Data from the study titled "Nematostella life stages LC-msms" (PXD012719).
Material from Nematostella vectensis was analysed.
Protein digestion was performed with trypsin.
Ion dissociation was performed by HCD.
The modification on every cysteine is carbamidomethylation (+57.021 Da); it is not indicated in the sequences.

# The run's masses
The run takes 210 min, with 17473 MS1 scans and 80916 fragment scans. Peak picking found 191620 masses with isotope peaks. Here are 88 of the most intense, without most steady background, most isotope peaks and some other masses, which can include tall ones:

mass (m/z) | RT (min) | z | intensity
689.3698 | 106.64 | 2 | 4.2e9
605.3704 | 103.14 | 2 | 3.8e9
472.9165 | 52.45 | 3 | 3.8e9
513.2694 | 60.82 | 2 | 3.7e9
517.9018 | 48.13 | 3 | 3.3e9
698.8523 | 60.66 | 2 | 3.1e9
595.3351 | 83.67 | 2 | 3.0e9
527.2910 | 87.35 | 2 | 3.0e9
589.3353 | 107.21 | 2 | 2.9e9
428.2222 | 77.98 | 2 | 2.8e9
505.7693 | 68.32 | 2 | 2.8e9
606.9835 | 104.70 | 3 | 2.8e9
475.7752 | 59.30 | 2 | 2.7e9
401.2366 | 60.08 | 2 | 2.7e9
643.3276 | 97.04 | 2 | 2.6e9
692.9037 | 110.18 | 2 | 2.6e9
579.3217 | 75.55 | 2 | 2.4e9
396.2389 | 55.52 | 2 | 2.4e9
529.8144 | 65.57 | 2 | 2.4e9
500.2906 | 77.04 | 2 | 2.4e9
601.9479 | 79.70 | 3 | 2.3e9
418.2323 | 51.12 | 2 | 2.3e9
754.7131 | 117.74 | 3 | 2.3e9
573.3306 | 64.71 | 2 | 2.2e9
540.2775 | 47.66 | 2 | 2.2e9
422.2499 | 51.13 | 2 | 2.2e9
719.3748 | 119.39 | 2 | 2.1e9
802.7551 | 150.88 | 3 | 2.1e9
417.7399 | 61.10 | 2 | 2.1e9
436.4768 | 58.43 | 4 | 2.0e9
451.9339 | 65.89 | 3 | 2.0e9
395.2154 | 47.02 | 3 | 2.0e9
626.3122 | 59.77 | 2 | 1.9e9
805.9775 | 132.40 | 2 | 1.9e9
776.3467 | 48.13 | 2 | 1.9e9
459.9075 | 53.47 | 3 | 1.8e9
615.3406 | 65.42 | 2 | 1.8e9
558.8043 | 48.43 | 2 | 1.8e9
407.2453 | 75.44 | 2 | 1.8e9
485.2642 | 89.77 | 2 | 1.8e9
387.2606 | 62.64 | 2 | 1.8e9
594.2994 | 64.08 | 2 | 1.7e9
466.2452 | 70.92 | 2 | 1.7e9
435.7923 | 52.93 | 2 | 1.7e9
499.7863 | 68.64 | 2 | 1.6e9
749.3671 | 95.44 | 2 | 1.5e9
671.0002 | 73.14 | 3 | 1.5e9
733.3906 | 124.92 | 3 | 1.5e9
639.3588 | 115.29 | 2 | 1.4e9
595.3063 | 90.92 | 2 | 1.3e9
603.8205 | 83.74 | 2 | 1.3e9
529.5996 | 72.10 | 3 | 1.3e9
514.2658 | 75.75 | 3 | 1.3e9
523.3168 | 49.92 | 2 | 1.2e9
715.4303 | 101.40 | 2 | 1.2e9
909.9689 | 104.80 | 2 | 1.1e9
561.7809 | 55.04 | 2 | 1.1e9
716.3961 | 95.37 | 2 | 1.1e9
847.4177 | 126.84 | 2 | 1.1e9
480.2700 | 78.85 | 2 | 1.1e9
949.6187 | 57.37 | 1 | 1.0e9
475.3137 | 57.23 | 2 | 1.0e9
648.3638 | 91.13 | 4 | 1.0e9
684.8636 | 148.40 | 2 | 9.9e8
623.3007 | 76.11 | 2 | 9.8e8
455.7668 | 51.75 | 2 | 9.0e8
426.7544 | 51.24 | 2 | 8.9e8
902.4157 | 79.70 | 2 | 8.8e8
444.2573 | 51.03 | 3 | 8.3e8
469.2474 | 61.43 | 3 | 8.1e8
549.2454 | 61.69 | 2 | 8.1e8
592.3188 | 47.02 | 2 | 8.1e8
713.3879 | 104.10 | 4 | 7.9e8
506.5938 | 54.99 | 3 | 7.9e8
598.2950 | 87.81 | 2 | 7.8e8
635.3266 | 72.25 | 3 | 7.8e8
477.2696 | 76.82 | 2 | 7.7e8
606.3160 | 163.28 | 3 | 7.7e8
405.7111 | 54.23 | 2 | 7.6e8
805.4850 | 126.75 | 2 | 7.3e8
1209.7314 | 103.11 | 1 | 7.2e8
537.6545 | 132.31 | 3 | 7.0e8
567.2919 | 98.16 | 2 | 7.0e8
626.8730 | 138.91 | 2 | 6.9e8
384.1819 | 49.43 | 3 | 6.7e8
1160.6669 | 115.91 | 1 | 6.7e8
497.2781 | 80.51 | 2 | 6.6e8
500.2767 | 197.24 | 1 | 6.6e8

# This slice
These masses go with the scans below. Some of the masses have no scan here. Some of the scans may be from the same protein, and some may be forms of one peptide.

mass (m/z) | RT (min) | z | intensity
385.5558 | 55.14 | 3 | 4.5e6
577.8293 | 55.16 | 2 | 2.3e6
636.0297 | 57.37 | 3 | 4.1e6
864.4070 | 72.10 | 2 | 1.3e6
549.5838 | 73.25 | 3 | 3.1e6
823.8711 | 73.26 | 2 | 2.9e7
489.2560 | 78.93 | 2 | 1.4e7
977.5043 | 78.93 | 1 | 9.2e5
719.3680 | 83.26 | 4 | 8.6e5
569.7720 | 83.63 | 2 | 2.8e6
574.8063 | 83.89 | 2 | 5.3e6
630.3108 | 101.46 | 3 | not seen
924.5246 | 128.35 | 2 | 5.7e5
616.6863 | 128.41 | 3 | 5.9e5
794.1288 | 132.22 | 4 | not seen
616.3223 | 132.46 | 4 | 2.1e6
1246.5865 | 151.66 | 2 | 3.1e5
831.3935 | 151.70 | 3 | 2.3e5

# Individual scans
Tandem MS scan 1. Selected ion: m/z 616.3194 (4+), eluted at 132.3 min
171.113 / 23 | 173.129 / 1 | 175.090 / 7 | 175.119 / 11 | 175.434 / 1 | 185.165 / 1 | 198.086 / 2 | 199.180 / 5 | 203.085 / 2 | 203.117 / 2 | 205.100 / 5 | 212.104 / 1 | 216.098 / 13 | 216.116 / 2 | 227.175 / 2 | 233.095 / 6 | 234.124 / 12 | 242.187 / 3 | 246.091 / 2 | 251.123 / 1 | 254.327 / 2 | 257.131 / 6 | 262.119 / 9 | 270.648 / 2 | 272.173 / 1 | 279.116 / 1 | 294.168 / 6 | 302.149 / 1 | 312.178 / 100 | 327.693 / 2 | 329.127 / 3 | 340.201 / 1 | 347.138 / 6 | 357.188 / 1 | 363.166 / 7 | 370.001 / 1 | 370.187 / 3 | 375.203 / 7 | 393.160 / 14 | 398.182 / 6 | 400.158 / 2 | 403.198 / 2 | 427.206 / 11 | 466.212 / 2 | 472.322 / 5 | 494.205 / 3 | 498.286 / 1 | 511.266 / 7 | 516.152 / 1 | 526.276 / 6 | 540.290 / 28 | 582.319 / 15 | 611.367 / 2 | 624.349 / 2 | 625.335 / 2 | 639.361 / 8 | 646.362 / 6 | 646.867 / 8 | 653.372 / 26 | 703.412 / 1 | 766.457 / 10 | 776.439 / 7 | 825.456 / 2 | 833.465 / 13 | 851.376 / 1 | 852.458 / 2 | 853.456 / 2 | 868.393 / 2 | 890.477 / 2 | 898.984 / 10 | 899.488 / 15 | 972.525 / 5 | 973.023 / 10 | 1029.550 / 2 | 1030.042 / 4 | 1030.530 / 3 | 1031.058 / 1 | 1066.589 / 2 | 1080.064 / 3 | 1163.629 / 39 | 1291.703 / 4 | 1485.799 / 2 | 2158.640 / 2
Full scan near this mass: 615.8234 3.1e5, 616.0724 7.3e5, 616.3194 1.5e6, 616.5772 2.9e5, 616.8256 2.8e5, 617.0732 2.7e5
First choice: TMAQSKSGFLLLSDNESNVKHR 0.45
Protein: PH domain-containing protein (NEMVEDRAFT_v1g244653, A7SE94), if the peptide is right
Annotated peaks:
m/z 175.119: y1
m/z 205.100: a2
m/z 233.095: b2
m/z 294.168: y2-H2O
m/z 312.178: y2
m/z 526.276: b10++
m/z 639.361: b12++
m/z 653.372: y5
m/z 972.525: y17++
m/z 973.023: y17++ iso1
m/z 1080.064: y19++

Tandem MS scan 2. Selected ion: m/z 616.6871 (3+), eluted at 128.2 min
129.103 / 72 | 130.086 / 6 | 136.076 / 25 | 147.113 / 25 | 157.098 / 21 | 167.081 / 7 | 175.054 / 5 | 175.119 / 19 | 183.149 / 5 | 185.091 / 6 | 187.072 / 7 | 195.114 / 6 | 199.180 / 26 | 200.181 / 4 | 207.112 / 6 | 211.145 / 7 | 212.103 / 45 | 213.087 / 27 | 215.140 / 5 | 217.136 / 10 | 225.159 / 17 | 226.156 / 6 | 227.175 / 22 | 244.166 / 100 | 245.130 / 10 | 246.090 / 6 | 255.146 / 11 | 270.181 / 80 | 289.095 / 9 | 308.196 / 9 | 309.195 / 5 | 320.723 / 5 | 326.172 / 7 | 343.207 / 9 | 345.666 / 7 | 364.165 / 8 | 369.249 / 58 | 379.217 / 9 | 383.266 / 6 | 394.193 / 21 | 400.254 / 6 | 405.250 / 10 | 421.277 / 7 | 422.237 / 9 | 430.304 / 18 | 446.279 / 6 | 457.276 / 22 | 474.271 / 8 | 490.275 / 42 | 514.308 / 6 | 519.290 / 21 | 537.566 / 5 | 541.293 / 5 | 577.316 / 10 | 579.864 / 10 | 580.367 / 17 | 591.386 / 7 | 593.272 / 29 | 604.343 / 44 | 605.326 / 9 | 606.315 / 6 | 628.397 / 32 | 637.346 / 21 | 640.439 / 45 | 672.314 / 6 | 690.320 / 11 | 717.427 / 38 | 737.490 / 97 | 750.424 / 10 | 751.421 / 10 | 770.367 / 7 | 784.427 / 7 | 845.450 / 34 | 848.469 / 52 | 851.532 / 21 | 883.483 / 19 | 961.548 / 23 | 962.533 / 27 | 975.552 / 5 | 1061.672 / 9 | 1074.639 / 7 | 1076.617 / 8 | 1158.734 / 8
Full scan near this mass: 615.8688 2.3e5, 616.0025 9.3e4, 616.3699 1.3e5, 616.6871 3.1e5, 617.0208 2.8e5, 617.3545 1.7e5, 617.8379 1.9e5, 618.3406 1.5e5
First choice: FSFPNPPPLNPPILGLK 0.99
Protein: ATP-binding cassette sub-family F member 1 (NEMVEDRAFT_v1g172449, A7SNE4)
Annotated peaks:
m/z 129.103: y1-H2O
m/z 130.086: y1-NH3
m/z 147.113: y1
m/z 207.112: a2
m/z 308.196: PPL internal
m/z 320.723: y6++
m/z 364.165: b3-H2O
m/z 369.249: y7++
m/z 405.250: PPPL internal
m/z 422.237: PPLN internal
m/z 430.304: y4
m/z 519.290: PPPLN internal
m/z 579.864: y11++
m/z 591.386: PPILGL internal
m/z 593.272: b5
m/z 628.397: y12++
m/z 640.439: y6
m/z 672.314: b6-H2O
m/z 690.320: b6
m/z 737.490: y7
m/z 851.532: y8
m/z 1061.672: y10
m/z 1158.734: y11

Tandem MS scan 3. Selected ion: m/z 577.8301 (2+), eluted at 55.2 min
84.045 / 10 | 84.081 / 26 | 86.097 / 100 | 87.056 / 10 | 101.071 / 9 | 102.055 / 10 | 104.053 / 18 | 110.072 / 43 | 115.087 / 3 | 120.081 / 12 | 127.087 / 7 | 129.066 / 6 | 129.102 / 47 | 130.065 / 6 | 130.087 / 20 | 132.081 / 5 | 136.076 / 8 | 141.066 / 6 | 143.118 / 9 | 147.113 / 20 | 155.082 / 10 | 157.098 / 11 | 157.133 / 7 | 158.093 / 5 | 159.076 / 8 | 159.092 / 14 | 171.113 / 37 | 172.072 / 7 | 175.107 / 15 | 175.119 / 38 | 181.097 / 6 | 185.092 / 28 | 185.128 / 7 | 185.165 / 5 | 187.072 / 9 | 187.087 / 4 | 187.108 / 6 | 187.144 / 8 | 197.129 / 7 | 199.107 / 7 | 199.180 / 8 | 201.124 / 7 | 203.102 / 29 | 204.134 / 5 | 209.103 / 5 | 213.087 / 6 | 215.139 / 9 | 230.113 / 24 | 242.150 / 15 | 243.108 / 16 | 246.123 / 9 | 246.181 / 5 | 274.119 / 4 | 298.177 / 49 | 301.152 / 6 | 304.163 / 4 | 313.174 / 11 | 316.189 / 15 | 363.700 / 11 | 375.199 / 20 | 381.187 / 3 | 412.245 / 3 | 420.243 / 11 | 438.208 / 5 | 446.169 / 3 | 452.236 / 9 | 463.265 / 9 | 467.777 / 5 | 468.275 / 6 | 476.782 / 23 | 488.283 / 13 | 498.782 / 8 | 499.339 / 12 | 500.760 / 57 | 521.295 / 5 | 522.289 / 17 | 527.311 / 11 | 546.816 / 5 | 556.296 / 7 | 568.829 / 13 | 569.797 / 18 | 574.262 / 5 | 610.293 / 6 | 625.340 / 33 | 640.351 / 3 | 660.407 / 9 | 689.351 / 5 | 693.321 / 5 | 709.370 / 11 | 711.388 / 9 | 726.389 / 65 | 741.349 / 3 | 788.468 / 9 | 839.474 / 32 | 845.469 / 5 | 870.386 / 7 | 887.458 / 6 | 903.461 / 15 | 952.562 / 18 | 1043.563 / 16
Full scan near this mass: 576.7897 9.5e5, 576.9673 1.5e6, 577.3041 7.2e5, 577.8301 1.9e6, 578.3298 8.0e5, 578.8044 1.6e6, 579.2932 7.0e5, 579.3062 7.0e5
First choice: TTLLTHIAER 0.99
Protein: ATP-binding cassette sub-family F member 1 (NEMVEDRAFT_v1g172449, A7SNE4)
Annotated peaks:
m/z 84.045: imm E-H2O
m/z 86.097: imm L/I
m/z 102.055: imm E
m/z 110.072: imm H
m/z 157.133: IA-CO internal
m/z 158.093: y1-NH3
m/z 175.107: a2
m/z 175.119: y1
m/z 185.092: b2-H2O
m/z 185.128: IA internal
m/z 187.144: TL-CO internal
m/z 197.129: TL-H2O internal
m/z 203.102: b2
m/z 215.139: TL internal
m/z 298.177: b3-H2O
m/z 304.163: y2
m/z 313.174: y5++
m/z 316.189: b3
m/z 363.700: y6++
m/z 375.199: y3
m/z 420.243: y7++
m/z 467.777: y8-H2O++
m/z 468.275: y8-NH3++
m/z 476.782: y8++
m/z 488.283: y4
m/z 527.311: y9++
m/z 568.829: precursor-H2O++
m/z 625.340: y5
m/z 709.370: y6-NH3
m/z 726.389: y6
m/z 839.474: y7
m/z 952.562: y8

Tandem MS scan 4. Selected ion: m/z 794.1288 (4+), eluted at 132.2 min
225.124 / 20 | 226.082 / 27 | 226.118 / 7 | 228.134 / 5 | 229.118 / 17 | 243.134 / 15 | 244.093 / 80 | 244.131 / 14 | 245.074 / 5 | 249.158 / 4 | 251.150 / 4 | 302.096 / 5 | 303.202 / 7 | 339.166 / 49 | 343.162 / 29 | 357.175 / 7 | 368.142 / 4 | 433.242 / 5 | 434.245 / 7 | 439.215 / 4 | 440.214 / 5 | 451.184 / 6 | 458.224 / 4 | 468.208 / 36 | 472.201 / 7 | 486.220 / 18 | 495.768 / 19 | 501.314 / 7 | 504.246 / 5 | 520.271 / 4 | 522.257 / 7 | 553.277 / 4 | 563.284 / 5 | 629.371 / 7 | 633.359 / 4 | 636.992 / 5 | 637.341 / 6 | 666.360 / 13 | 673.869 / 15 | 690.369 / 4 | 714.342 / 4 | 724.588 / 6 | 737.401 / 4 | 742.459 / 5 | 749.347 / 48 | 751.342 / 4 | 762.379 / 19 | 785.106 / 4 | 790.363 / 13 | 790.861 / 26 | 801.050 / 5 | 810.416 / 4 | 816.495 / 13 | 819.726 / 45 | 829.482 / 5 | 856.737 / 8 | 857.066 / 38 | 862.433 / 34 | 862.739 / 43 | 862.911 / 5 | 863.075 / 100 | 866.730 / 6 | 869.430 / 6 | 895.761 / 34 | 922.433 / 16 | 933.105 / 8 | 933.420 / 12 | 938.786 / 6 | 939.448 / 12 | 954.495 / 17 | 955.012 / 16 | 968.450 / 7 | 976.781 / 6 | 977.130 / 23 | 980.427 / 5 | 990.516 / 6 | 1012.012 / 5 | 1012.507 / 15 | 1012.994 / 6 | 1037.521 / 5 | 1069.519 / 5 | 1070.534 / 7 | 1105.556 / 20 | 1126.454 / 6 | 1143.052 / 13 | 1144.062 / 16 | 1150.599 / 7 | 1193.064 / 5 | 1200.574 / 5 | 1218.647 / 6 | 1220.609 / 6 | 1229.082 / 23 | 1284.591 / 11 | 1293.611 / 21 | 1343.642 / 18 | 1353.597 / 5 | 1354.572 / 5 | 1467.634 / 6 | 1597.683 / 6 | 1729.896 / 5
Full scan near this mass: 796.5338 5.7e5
First choice: EINEVEGDFDDYRQEILDKLGEEMVGK with an M+3 precursor 0.99
Protein: ATP-binding cassette sub-family F member 1 (NEMVEDRAFT_v1g172449, A7SNE4)
Annotated peaks:
m/z 225.124: b2-H2O
m/z 226.082: NE-H2O internal
m/z 228.134: IN internal
m/z 229.118: EV internal
m/z 243.134: b2
m/z 244.093: NE internal
m/z 244.131: DK internal
m/z 302.096: EGD internal
m/z 303.202: y3
m/z 339.166: b3-H2O
m/z 343.162: NEV internal
m/z 357.175: b3
m/z 434.245: y4
m/z 458.224: a4
m/z 468.208: b4-H2O
m/z 472.201: NEVE internal
m/z 486.220: b4
m/z 495.768: y9++
m/z 553.277: y10++
m/z 563.284: y5
m/z 666.360: y12++
m/z 714.342: b6
m/z 749.347: y7
m/z 762.379: y19+++
m/z 819.726: y21+++
m/z 862.433: y8
m/z 862.739: y22+++
m/z 863.075: y22+++ iso1
m/z 895.761: y23+++
m/z 938.786: y24+++
m/z 954.495: y16++
m/z 976.781: y25+++
m/z 990.516: y9
m/z 1012.012: y17++
m/z 1012.507: y17++ iso1
m/z 1069.519: y18++
m/z 1105.556: y10
m/z 1143.052: y19++
m/z 1200.574: y20++
m/z 1218.647: y11
m/z 1229.082: y21++
m/z 1284.591: y22-H2O++
m/z 1293.611: y22++

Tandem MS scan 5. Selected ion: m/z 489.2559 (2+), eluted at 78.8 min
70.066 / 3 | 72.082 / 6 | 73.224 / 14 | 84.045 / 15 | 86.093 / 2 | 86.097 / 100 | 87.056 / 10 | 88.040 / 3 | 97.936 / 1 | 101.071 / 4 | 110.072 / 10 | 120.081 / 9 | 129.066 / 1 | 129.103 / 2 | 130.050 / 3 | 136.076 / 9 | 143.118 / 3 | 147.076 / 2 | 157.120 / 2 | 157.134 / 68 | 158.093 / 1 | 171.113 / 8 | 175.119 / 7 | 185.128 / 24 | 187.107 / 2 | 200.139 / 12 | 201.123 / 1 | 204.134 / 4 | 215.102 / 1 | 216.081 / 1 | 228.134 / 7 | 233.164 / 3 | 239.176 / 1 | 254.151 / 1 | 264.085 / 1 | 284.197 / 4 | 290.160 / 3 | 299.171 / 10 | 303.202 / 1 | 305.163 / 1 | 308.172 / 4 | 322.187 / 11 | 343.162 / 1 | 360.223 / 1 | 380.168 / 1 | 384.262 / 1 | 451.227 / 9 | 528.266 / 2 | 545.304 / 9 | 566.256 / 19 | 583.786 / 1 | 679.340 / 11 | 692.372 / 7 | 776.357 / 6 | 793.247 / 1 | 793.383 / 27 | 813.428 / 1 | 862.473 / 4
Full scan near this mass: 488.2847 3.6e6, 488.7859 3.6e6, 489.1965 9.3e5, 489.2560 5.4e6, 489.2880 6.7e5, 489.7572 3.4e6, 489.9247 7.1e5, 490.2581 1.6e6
First choice: ALNIDEFR 0.99
Protein: EF-hand domain-containing protein (NEMVEDRAFT_v1g131227, A7STK5)
Annotated peaks:
m/z 84.045: imm E-H2O
m/z 86.097: imm L/I
m/z 87.056: imm N
m/z 88.040: imm D
m/z 120.081: imm F
m/z 157.134: a2
m/z 158.093: y1-NH3
m/z 175.119: y1
m/z 185.128: b2
m/z 200.139: LN-CO internal
m/z 228.134: LN internal
m/z 299.171: b3
m/z 305.163: y2-NH3
m/z 322.187: y2
m/z 343.162: NID internal
m/z 451.227: y3
m/z 566.256: y4
m/z 679.340: y5
m/z 776.357: y6-NH3
m/z 793.383: y6

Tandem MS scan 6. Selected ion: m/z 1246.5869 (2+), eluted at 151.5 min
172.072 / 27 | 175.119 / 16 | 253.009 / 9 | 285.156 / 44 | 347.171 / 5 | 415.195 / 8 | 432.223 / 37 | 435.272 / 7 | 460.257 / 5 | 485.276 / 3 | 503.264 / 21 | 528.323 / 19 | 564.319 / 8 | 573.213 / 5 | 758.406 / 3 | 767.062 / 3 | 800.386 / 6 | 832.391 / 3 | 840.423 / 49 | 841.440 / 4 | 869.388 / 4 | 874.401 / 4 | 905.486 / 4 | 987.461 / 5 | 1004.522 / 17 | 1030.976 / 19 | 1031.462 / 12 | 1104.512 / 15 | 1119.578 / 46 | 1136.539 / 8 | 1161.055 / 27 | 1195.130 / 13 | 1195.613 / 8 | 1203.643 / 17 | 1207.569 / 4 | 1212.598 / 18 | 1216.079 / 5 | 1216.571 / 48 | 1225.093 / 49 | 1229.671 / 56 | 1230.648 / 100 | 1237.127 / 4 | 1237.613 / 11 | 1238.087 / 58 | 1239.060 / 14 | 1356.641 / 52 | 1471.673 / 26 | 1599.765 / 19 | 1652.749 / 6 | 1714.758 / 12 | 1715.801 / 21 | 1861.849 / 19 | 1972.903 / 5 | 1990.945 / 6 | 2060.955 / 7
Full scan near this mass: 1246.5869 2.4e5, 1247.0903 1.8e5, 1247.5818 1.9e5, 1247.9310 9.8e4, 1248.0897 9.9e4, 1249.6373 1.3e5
First choice: (+43.01)-QLFAQFDKDGSGSLDFEEFLR 0.90
Protein: EF-hand domain-containing protein (NEMVEDRAFT_v1g131227, A7STK5)
Annotated peaks:
m/z 172.072: b1
m/z 175.119: y1
m/z 285.156: b2
m/z 347.171: FAQ internal
m/z 415.195: b3-NH3
m/z 432.223: b3
m/z 435.272: y3
m/z 460.257: LFAQ internal
m/z 503.264: b4
m/z 564.319: y4
m/z 800.386: y14++
m/z 840.423: y6
m/z 1030.976: y18++
m/z 1104.512: y19++
m/z 1136.539: b9
m/z 1161.055: y20++
m/z 1212.598: y10
m/z 1238.087: precursor-NH3++
m/z 1356.641: y12
m/z 1471.673: y13
m/z 1599.765: y14
m/z 1652.749: b15
m/z 1861.849: y16
m/z 1972.903: y17-NH3
m/z 2060.955: y18

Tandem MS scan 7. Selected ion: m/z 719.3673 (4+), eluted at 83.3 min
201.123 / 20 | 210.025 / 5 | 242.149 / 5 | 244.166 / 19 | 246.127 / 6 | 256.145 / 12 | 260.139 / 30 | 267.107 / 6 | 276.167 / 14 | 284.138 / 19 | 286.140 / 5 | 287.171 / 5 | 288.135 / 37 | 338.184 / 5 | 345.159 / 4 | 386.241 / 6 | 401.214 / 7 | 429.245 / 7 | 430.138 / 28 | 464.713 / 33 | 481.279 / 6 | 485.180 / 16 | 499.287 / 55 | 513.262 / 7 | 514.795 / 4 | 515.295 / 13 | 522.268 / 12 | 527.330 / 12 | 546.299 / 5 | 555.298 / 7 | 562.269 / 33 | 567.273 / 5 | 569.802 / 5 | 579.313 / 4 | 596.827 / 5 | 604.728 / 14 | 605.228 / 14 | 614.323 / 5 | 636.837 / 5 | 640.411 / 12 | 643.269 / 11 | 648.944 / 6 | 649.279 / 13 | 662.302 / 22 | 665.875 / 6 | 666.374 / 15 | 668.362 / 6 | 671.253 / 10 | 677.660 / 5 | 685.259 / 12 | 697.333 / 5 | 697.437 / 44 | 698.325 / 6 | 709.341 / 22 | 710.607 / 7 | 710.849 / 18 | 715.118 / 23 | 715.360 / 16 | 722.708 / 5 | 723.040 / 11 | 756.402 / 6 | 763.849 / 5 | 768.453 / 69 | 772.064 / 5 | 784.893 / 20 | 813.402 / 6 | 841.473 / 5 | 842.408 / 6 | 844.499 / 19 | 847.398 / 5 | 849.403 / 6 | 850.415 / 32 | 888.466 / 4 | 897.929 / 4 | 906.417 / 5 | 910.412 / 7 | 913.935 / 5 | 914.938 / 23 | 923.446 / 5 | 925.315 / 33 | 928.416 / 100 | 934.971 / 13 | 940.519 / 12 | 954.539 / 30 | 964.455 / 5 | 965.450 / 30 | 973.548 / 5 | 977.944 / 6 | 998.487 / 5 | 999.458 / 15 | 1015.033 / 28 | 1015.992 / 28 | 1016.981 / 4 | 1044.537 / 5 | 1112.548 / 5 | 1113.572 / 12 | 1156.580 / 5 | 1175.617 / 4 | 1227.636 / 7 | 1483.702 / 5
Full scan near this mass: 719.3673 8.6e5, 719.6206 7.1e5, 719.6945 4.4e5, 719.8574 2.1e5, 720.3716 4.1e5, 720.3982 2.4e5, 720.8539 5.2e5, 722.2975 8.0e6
First choice: RILSGLGFTTEMQQRPVNHFSGGWR 0.99
Protein: ATP-binding cassette sub-family F member 1 (NEMVEDRAFT_v1g172449, A7SNE4)
Annotated peaks:
m/z 514.795: b10-H2O++
m/z 515.295: b10-NH3++
m/z 527.330: b5
m/z 562.269: y5
m/z 567.273: y14+++
m/z 579.313: b11-H2O++
m/z 640.411: b6
m/z 677.660: y17+++
m/z 697.437: b7
m/z 709.341: y6
m/z 715.118: precursor-NH3++++
m/z 722.708: b19+++
m/z 723.040: b19+++ iso1
m/z 784.893: y13++
m/z 844.499: b8
m/z 850.415: y14++
m/z 906.417: y15-NH3++
m/z 914.938: y15++
m/z 965.450: y16++
m/z 1015.033: b18++
m/z 1015.992: y17++
m/z 1156.580: y10

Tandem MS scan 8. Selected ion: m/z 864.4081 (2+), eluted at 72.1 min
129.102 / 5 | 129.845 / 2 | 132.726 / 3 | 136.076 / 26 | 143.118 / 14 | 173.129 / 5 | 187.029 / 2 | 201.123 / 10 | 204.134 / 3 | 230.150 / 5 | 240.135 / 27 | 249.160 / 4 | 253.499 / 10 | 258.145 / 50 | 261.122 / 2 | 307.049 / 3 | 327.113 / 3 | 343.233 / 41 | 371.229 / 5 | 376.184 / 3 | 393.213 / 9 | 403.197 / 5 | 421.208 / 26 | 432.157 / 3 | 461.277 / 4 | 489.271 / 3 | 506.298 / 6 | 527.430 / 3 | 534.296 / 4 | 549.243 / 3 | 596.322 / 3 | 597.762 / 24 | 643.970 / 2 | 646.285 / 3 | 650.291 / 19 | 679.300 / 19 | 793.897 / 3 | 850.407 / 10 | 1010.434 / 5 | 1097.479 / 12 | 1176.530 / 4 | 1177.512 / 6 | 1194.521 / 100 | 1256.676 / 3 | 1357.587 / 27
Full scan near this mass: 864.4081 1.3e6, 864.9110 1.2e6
First choice: ISGIYPSCSITCNAGK 0.99
Protein: Phospholipase A2-like central domain-containing protein (NEMVEDRAFT_v1g39271, A7RYD7)
Annotated peaks:
m/z 129.102: y1-H2O
m/z 136.076: imm Y
m/z 173.129: a2
m/z 201.123: b2
m/z 204.134: y2
m/z 230.150: a3
m/z 240.135: b3-H2O
m/z 258.145: b3
m/z 261.122: YP internal
m/z 343.233: a4
m/z 371.229: b4
m/z 421.208: SGIY internal
m/z 432.157: PSCS internal
m/z 506.298: a5
m/z 534.296: b5
m/z 549.243: y5
m/z 597.762: y11++
m/z 646.285: PSCSIT internal
m/z 650.291: y6
m/z 679.300: y12++
m/z 850.407: y8
m/z 1010.434: y9
m/z 1097.479: y10
m/z 1194.521: y11
m/z 1357.587: y12

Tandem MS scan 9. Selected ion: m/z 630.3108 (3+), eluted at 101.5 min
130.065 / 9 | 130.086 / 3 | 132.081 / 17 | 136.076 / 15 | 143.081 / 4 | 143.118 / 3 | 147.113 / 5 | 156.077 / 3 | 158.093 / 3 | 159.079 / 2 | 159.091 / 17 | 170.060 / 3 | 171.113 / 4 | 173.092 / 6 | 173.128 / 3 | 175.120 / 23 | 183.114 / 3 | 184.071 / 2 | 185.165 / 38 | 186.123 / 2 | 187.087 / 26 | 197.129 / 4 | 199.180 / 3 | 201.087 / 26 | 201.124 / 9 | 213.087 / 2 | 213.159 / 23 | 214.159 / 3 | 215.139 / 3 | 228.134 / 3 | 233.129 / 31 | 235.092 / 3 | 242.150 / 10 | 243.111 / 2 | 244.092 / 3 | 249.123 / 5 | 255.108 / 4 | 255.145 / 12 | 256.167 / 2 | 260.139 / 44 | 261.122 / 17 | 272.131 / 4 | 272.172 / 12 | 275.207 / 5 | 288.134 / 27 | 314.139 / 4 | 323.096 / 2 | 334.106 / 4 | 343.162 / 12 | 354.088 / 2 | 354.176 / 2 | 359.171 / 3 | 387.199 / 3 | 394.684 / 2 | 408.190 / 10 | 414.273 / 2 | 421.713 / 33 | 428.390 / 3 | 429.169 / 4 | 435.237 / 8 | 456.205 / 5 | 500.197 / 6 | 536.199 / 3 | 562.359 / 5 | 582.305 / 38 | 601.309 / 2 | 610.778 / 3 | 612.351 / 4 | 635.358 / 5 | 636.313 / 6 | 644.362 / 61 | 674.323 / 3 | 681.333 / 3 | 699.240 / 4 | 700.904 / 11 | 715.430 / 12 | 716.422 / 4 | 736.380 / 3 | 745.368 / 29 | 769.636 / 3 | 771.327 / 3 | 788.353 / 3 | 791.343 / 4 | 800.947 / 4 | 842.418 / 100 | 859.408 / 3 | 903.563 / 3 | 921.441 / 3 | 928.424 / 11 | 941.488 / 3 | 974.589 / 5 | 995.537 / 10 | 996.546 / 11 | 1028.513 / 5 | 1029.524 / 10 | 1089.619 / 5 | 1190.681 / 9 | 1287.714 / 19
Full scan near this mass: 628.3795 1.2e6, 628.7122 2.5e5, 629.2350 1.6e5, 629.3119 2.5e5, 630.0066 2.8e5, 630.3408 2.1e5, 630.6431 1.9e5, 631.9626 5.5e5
First choice: unassigned

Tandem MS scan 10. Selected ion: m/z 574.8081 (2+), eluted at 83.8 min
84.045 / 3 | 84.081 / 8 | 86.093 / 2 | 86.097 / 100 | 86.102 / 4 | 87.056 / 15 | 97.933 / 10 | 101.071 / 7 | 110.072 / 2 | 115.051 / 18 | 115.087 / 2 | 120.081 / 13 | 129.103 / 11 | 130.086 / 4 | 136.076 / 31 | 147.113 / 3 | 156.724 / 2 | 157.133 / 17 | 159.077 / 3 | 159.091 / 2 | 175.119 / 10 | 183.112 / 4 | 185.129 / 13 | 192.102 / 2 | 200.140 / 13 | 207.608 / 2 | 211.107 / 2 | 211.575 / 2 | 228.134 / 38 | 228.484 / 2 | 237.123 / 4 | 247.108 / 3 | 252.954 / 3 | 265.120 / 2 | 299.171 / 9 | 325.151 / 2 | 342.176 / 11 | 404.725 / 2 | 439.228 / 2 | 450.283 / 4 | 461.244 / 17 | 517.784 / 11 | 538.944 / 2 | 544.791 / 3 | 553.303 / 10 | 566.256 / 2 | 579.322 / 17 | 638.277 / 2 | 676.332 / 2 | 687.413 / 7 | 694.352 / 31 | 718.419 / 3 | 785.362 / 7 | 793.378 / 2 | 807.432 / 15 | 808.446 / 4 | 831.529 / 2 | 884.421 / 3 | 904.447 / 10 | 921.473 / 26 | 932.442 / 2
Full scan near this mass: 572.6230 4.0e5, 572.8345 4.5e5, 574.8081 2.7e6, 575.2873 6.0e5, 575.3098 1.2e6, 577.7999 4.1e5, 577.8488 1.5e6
First choice: (+43.01)-ALNIDEFRK 0.80
Protein: EF-hand domain-containing protein (NEMVEDRAFT_v1g131227, A7STK5), if the peptide is right
Annotated peaks:
m/z 84.045: imm E-H2O
m/z 84.081: imm K-NH3
m/z 86.097: imm L/I
m/z 87.056: a1
m/z 115.051: b1
m/z 120.081: imm F
m/z 129.103: y1-H2O
m/z 130.086: y1-NH3
m/z 147.113: y1
m/z 200.140: a2
m/z 228.134: b2
m/z 325.151: b3-NH3
m/z 342.176: b3
m/z 450.283: y3
m/z 461.244: y7++
m/z 517.784: y8++
m/z 579.322: y4
m/z 676.332: y5-H2O
m/z 694.352: y5
m/z 807.432: y6
m/z 904.447: y7-NH3
m/z 921.473: y7

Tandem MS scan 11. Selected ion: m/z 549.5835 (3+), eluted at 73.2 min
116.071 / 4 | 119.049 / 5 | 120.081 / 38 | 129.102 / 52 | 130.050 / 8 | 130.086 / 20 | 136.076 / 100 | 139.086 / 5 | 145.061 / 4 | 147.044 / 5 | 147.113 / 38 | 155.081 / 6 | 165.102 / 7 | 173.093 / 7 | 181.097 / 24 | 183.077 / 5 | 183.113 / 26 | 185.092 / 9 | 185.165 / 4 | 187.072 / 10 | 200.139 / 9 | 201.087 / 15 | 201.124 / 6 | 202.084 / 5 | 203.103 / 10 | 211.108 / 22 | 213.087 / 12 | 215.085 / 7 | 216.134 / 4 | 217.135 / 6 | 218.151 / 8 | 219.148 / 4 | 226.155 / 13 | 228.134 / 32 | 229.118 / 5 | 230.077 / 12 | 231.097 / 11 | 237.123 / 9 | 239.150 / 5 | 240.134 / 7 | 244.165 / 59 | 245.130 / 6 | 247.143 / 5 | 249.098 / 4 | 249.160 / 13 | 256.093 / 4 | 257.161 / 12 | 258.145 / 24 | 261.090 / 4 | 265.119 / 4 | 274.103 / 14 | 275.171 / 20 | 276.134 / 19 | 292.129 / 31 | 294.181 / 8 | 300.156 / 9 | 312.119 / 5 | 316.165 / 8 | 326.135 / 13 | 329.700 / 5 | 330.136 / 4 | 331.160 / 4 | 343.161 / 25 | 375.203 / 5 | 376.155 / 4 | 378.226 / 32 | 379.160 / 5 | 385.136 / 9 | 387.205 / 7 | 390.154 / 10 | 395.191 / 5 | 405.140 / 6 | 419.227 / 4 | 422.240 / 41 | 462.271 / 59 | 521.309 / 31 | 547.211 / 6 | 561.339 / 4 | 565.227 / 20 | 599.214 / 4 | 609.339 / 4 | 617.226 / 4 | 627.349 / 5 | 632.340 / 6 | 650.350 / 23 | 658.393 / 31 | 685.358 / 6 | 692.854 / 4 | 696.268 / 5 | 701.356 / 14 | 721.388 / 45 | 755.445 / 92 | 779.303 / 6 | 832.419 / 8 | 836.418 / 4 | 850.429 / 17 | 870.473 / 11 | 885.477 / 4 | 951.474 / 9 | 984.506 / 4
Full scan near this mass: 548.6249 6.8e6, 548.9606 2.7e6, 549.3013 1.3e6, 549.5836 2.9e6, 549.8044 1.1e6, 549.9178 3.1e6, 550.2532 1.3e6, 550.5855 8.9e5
First choice: YQSGEMTEAEVFQK 0.99
Protein: EF-hand domain-containing protein (NEMVEDRAFT_v1g131227, A7STK5)
Annotated peaks:
m/z 120.081: imm F
m/z 129.102: y1-H2O
m/z 130.086: y1-NH3
m/z 136.076: imm Y
m/z 147.113: y1
m/z 256.093: SGE-H2O internal
m/z 257.161: y2-H2O
m/z 258.145: y2-NH3
m/z 274.103: SGE internal
m/z 275.171: y2
m/z 292.129: b2
m/z 300.156: AEV internal
m/z 375.203: VFQ internal
m/z 379.160: b3
m/z 405.140: SGEM internal
m/z 422.240: y3
m/z 521.309: y4
m/z 547.211: b5-H2O
m/z 565.227: b5
m/z 632.340: y5-H2O
m/z 650.350: y5
m/z 696.268: b6
m/z 721.388: y6
m/z 779.303: b7-H2O
m/z 832.419: y7-H2O
m/z 850.429: y7
m/z 951.474: y8

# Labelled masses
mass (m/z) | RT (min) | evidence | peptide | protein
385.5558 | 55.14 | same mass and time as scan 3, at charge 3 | TTLLTHIAER | ATP-binding cassette sub-family F member 1 (A7SNE4)
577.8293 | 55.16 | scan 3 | TTLLTHIAER | ATP-binding cassette sub-family F member 1 (A7SNE4)
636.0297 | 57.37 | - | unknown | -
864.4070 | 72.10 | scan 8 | ISGIYPSCSITCNAGK | Phospholipase A2-like central domain-containing protein (A7RYD7)
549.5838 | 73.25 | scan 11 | YQSGEMTEAEVFQK | EF-hand domain-containing protein (A7STK5)
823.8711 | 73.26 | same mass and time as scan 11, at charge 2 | YQSGEMTEAEVFQK | EF-hand domain-containing protein (A7STK5)
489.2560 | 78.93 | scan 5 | ALNIDEFR | EF-hand domain-containing protein (A7STK5)
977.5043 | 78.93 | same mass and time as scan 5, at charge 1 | ALNIDEFR | EF-hand domain-containing protein (A7STK5)
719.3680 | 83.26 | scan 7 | RILSGLGFTTEMQQRPVNHFSGGWR | ATP-binding cassette sub-family F member 1 (A7SNE4)
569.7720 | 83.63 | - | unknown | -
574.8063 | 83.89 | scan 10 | (+43.01)-ALNIDEFRK (uncertain) | EF-hand domain-containing protein (A7STK5), if the peptide is right
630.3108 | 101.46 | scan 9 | unknown | -
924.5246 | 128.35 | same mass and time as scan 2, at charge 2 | FSFPNPPPLNPPILGLK | ATP-binding cassette sub-family F member 1 (A7SNE4)
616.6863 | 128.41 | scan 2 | FSFPNPPPLNPPILGLK | ATP-binding cassette sub-family F member 1 (A7SNE4)
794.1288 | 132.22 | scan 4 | EINEVEGDFDDYRQEILDKLGEEMVGK with an M+3 precursor | ATP-binding cassette sub-family F member 1 (A7SNE4)
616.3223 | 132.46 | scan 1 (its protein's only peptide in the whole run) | TMAQSKSGFLLLSDNESNVKHR (only a guess) | PH domain-containing protein (A7SE94), if the peptide is right (rests on one peptide)
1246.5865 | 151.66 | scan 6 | (+43.01)-QLFAQFDKDGSGSLDFEEFLR | EF-hand domain-containing protein (A7STK5)
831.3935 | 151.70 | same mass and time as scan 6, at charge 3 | (+43.01)-QLFAQFDKDGSGSLDFEEFLR | EF-hand domain-containing protein (A7STK5)

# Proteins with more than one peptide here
- Scans 2, 3, 4 and 7: 4 peptides of ATP-binding cassette sub-family F member 1 (NEMVEDRAFT_v1g172449, A7SNE4). These scans cover residues 65-74, 155-179, 336-352 and 540-566 of its 569 residues.
- Scans 5, 6 and 11: 3 peptides of EF-hand domain-containing protein (NEMVEDRAFT_v1g131227, A7STK5). These scans cover residues 59-66, 83-103 and 149-162 of its 192 residues. Scan 10 may belong here too.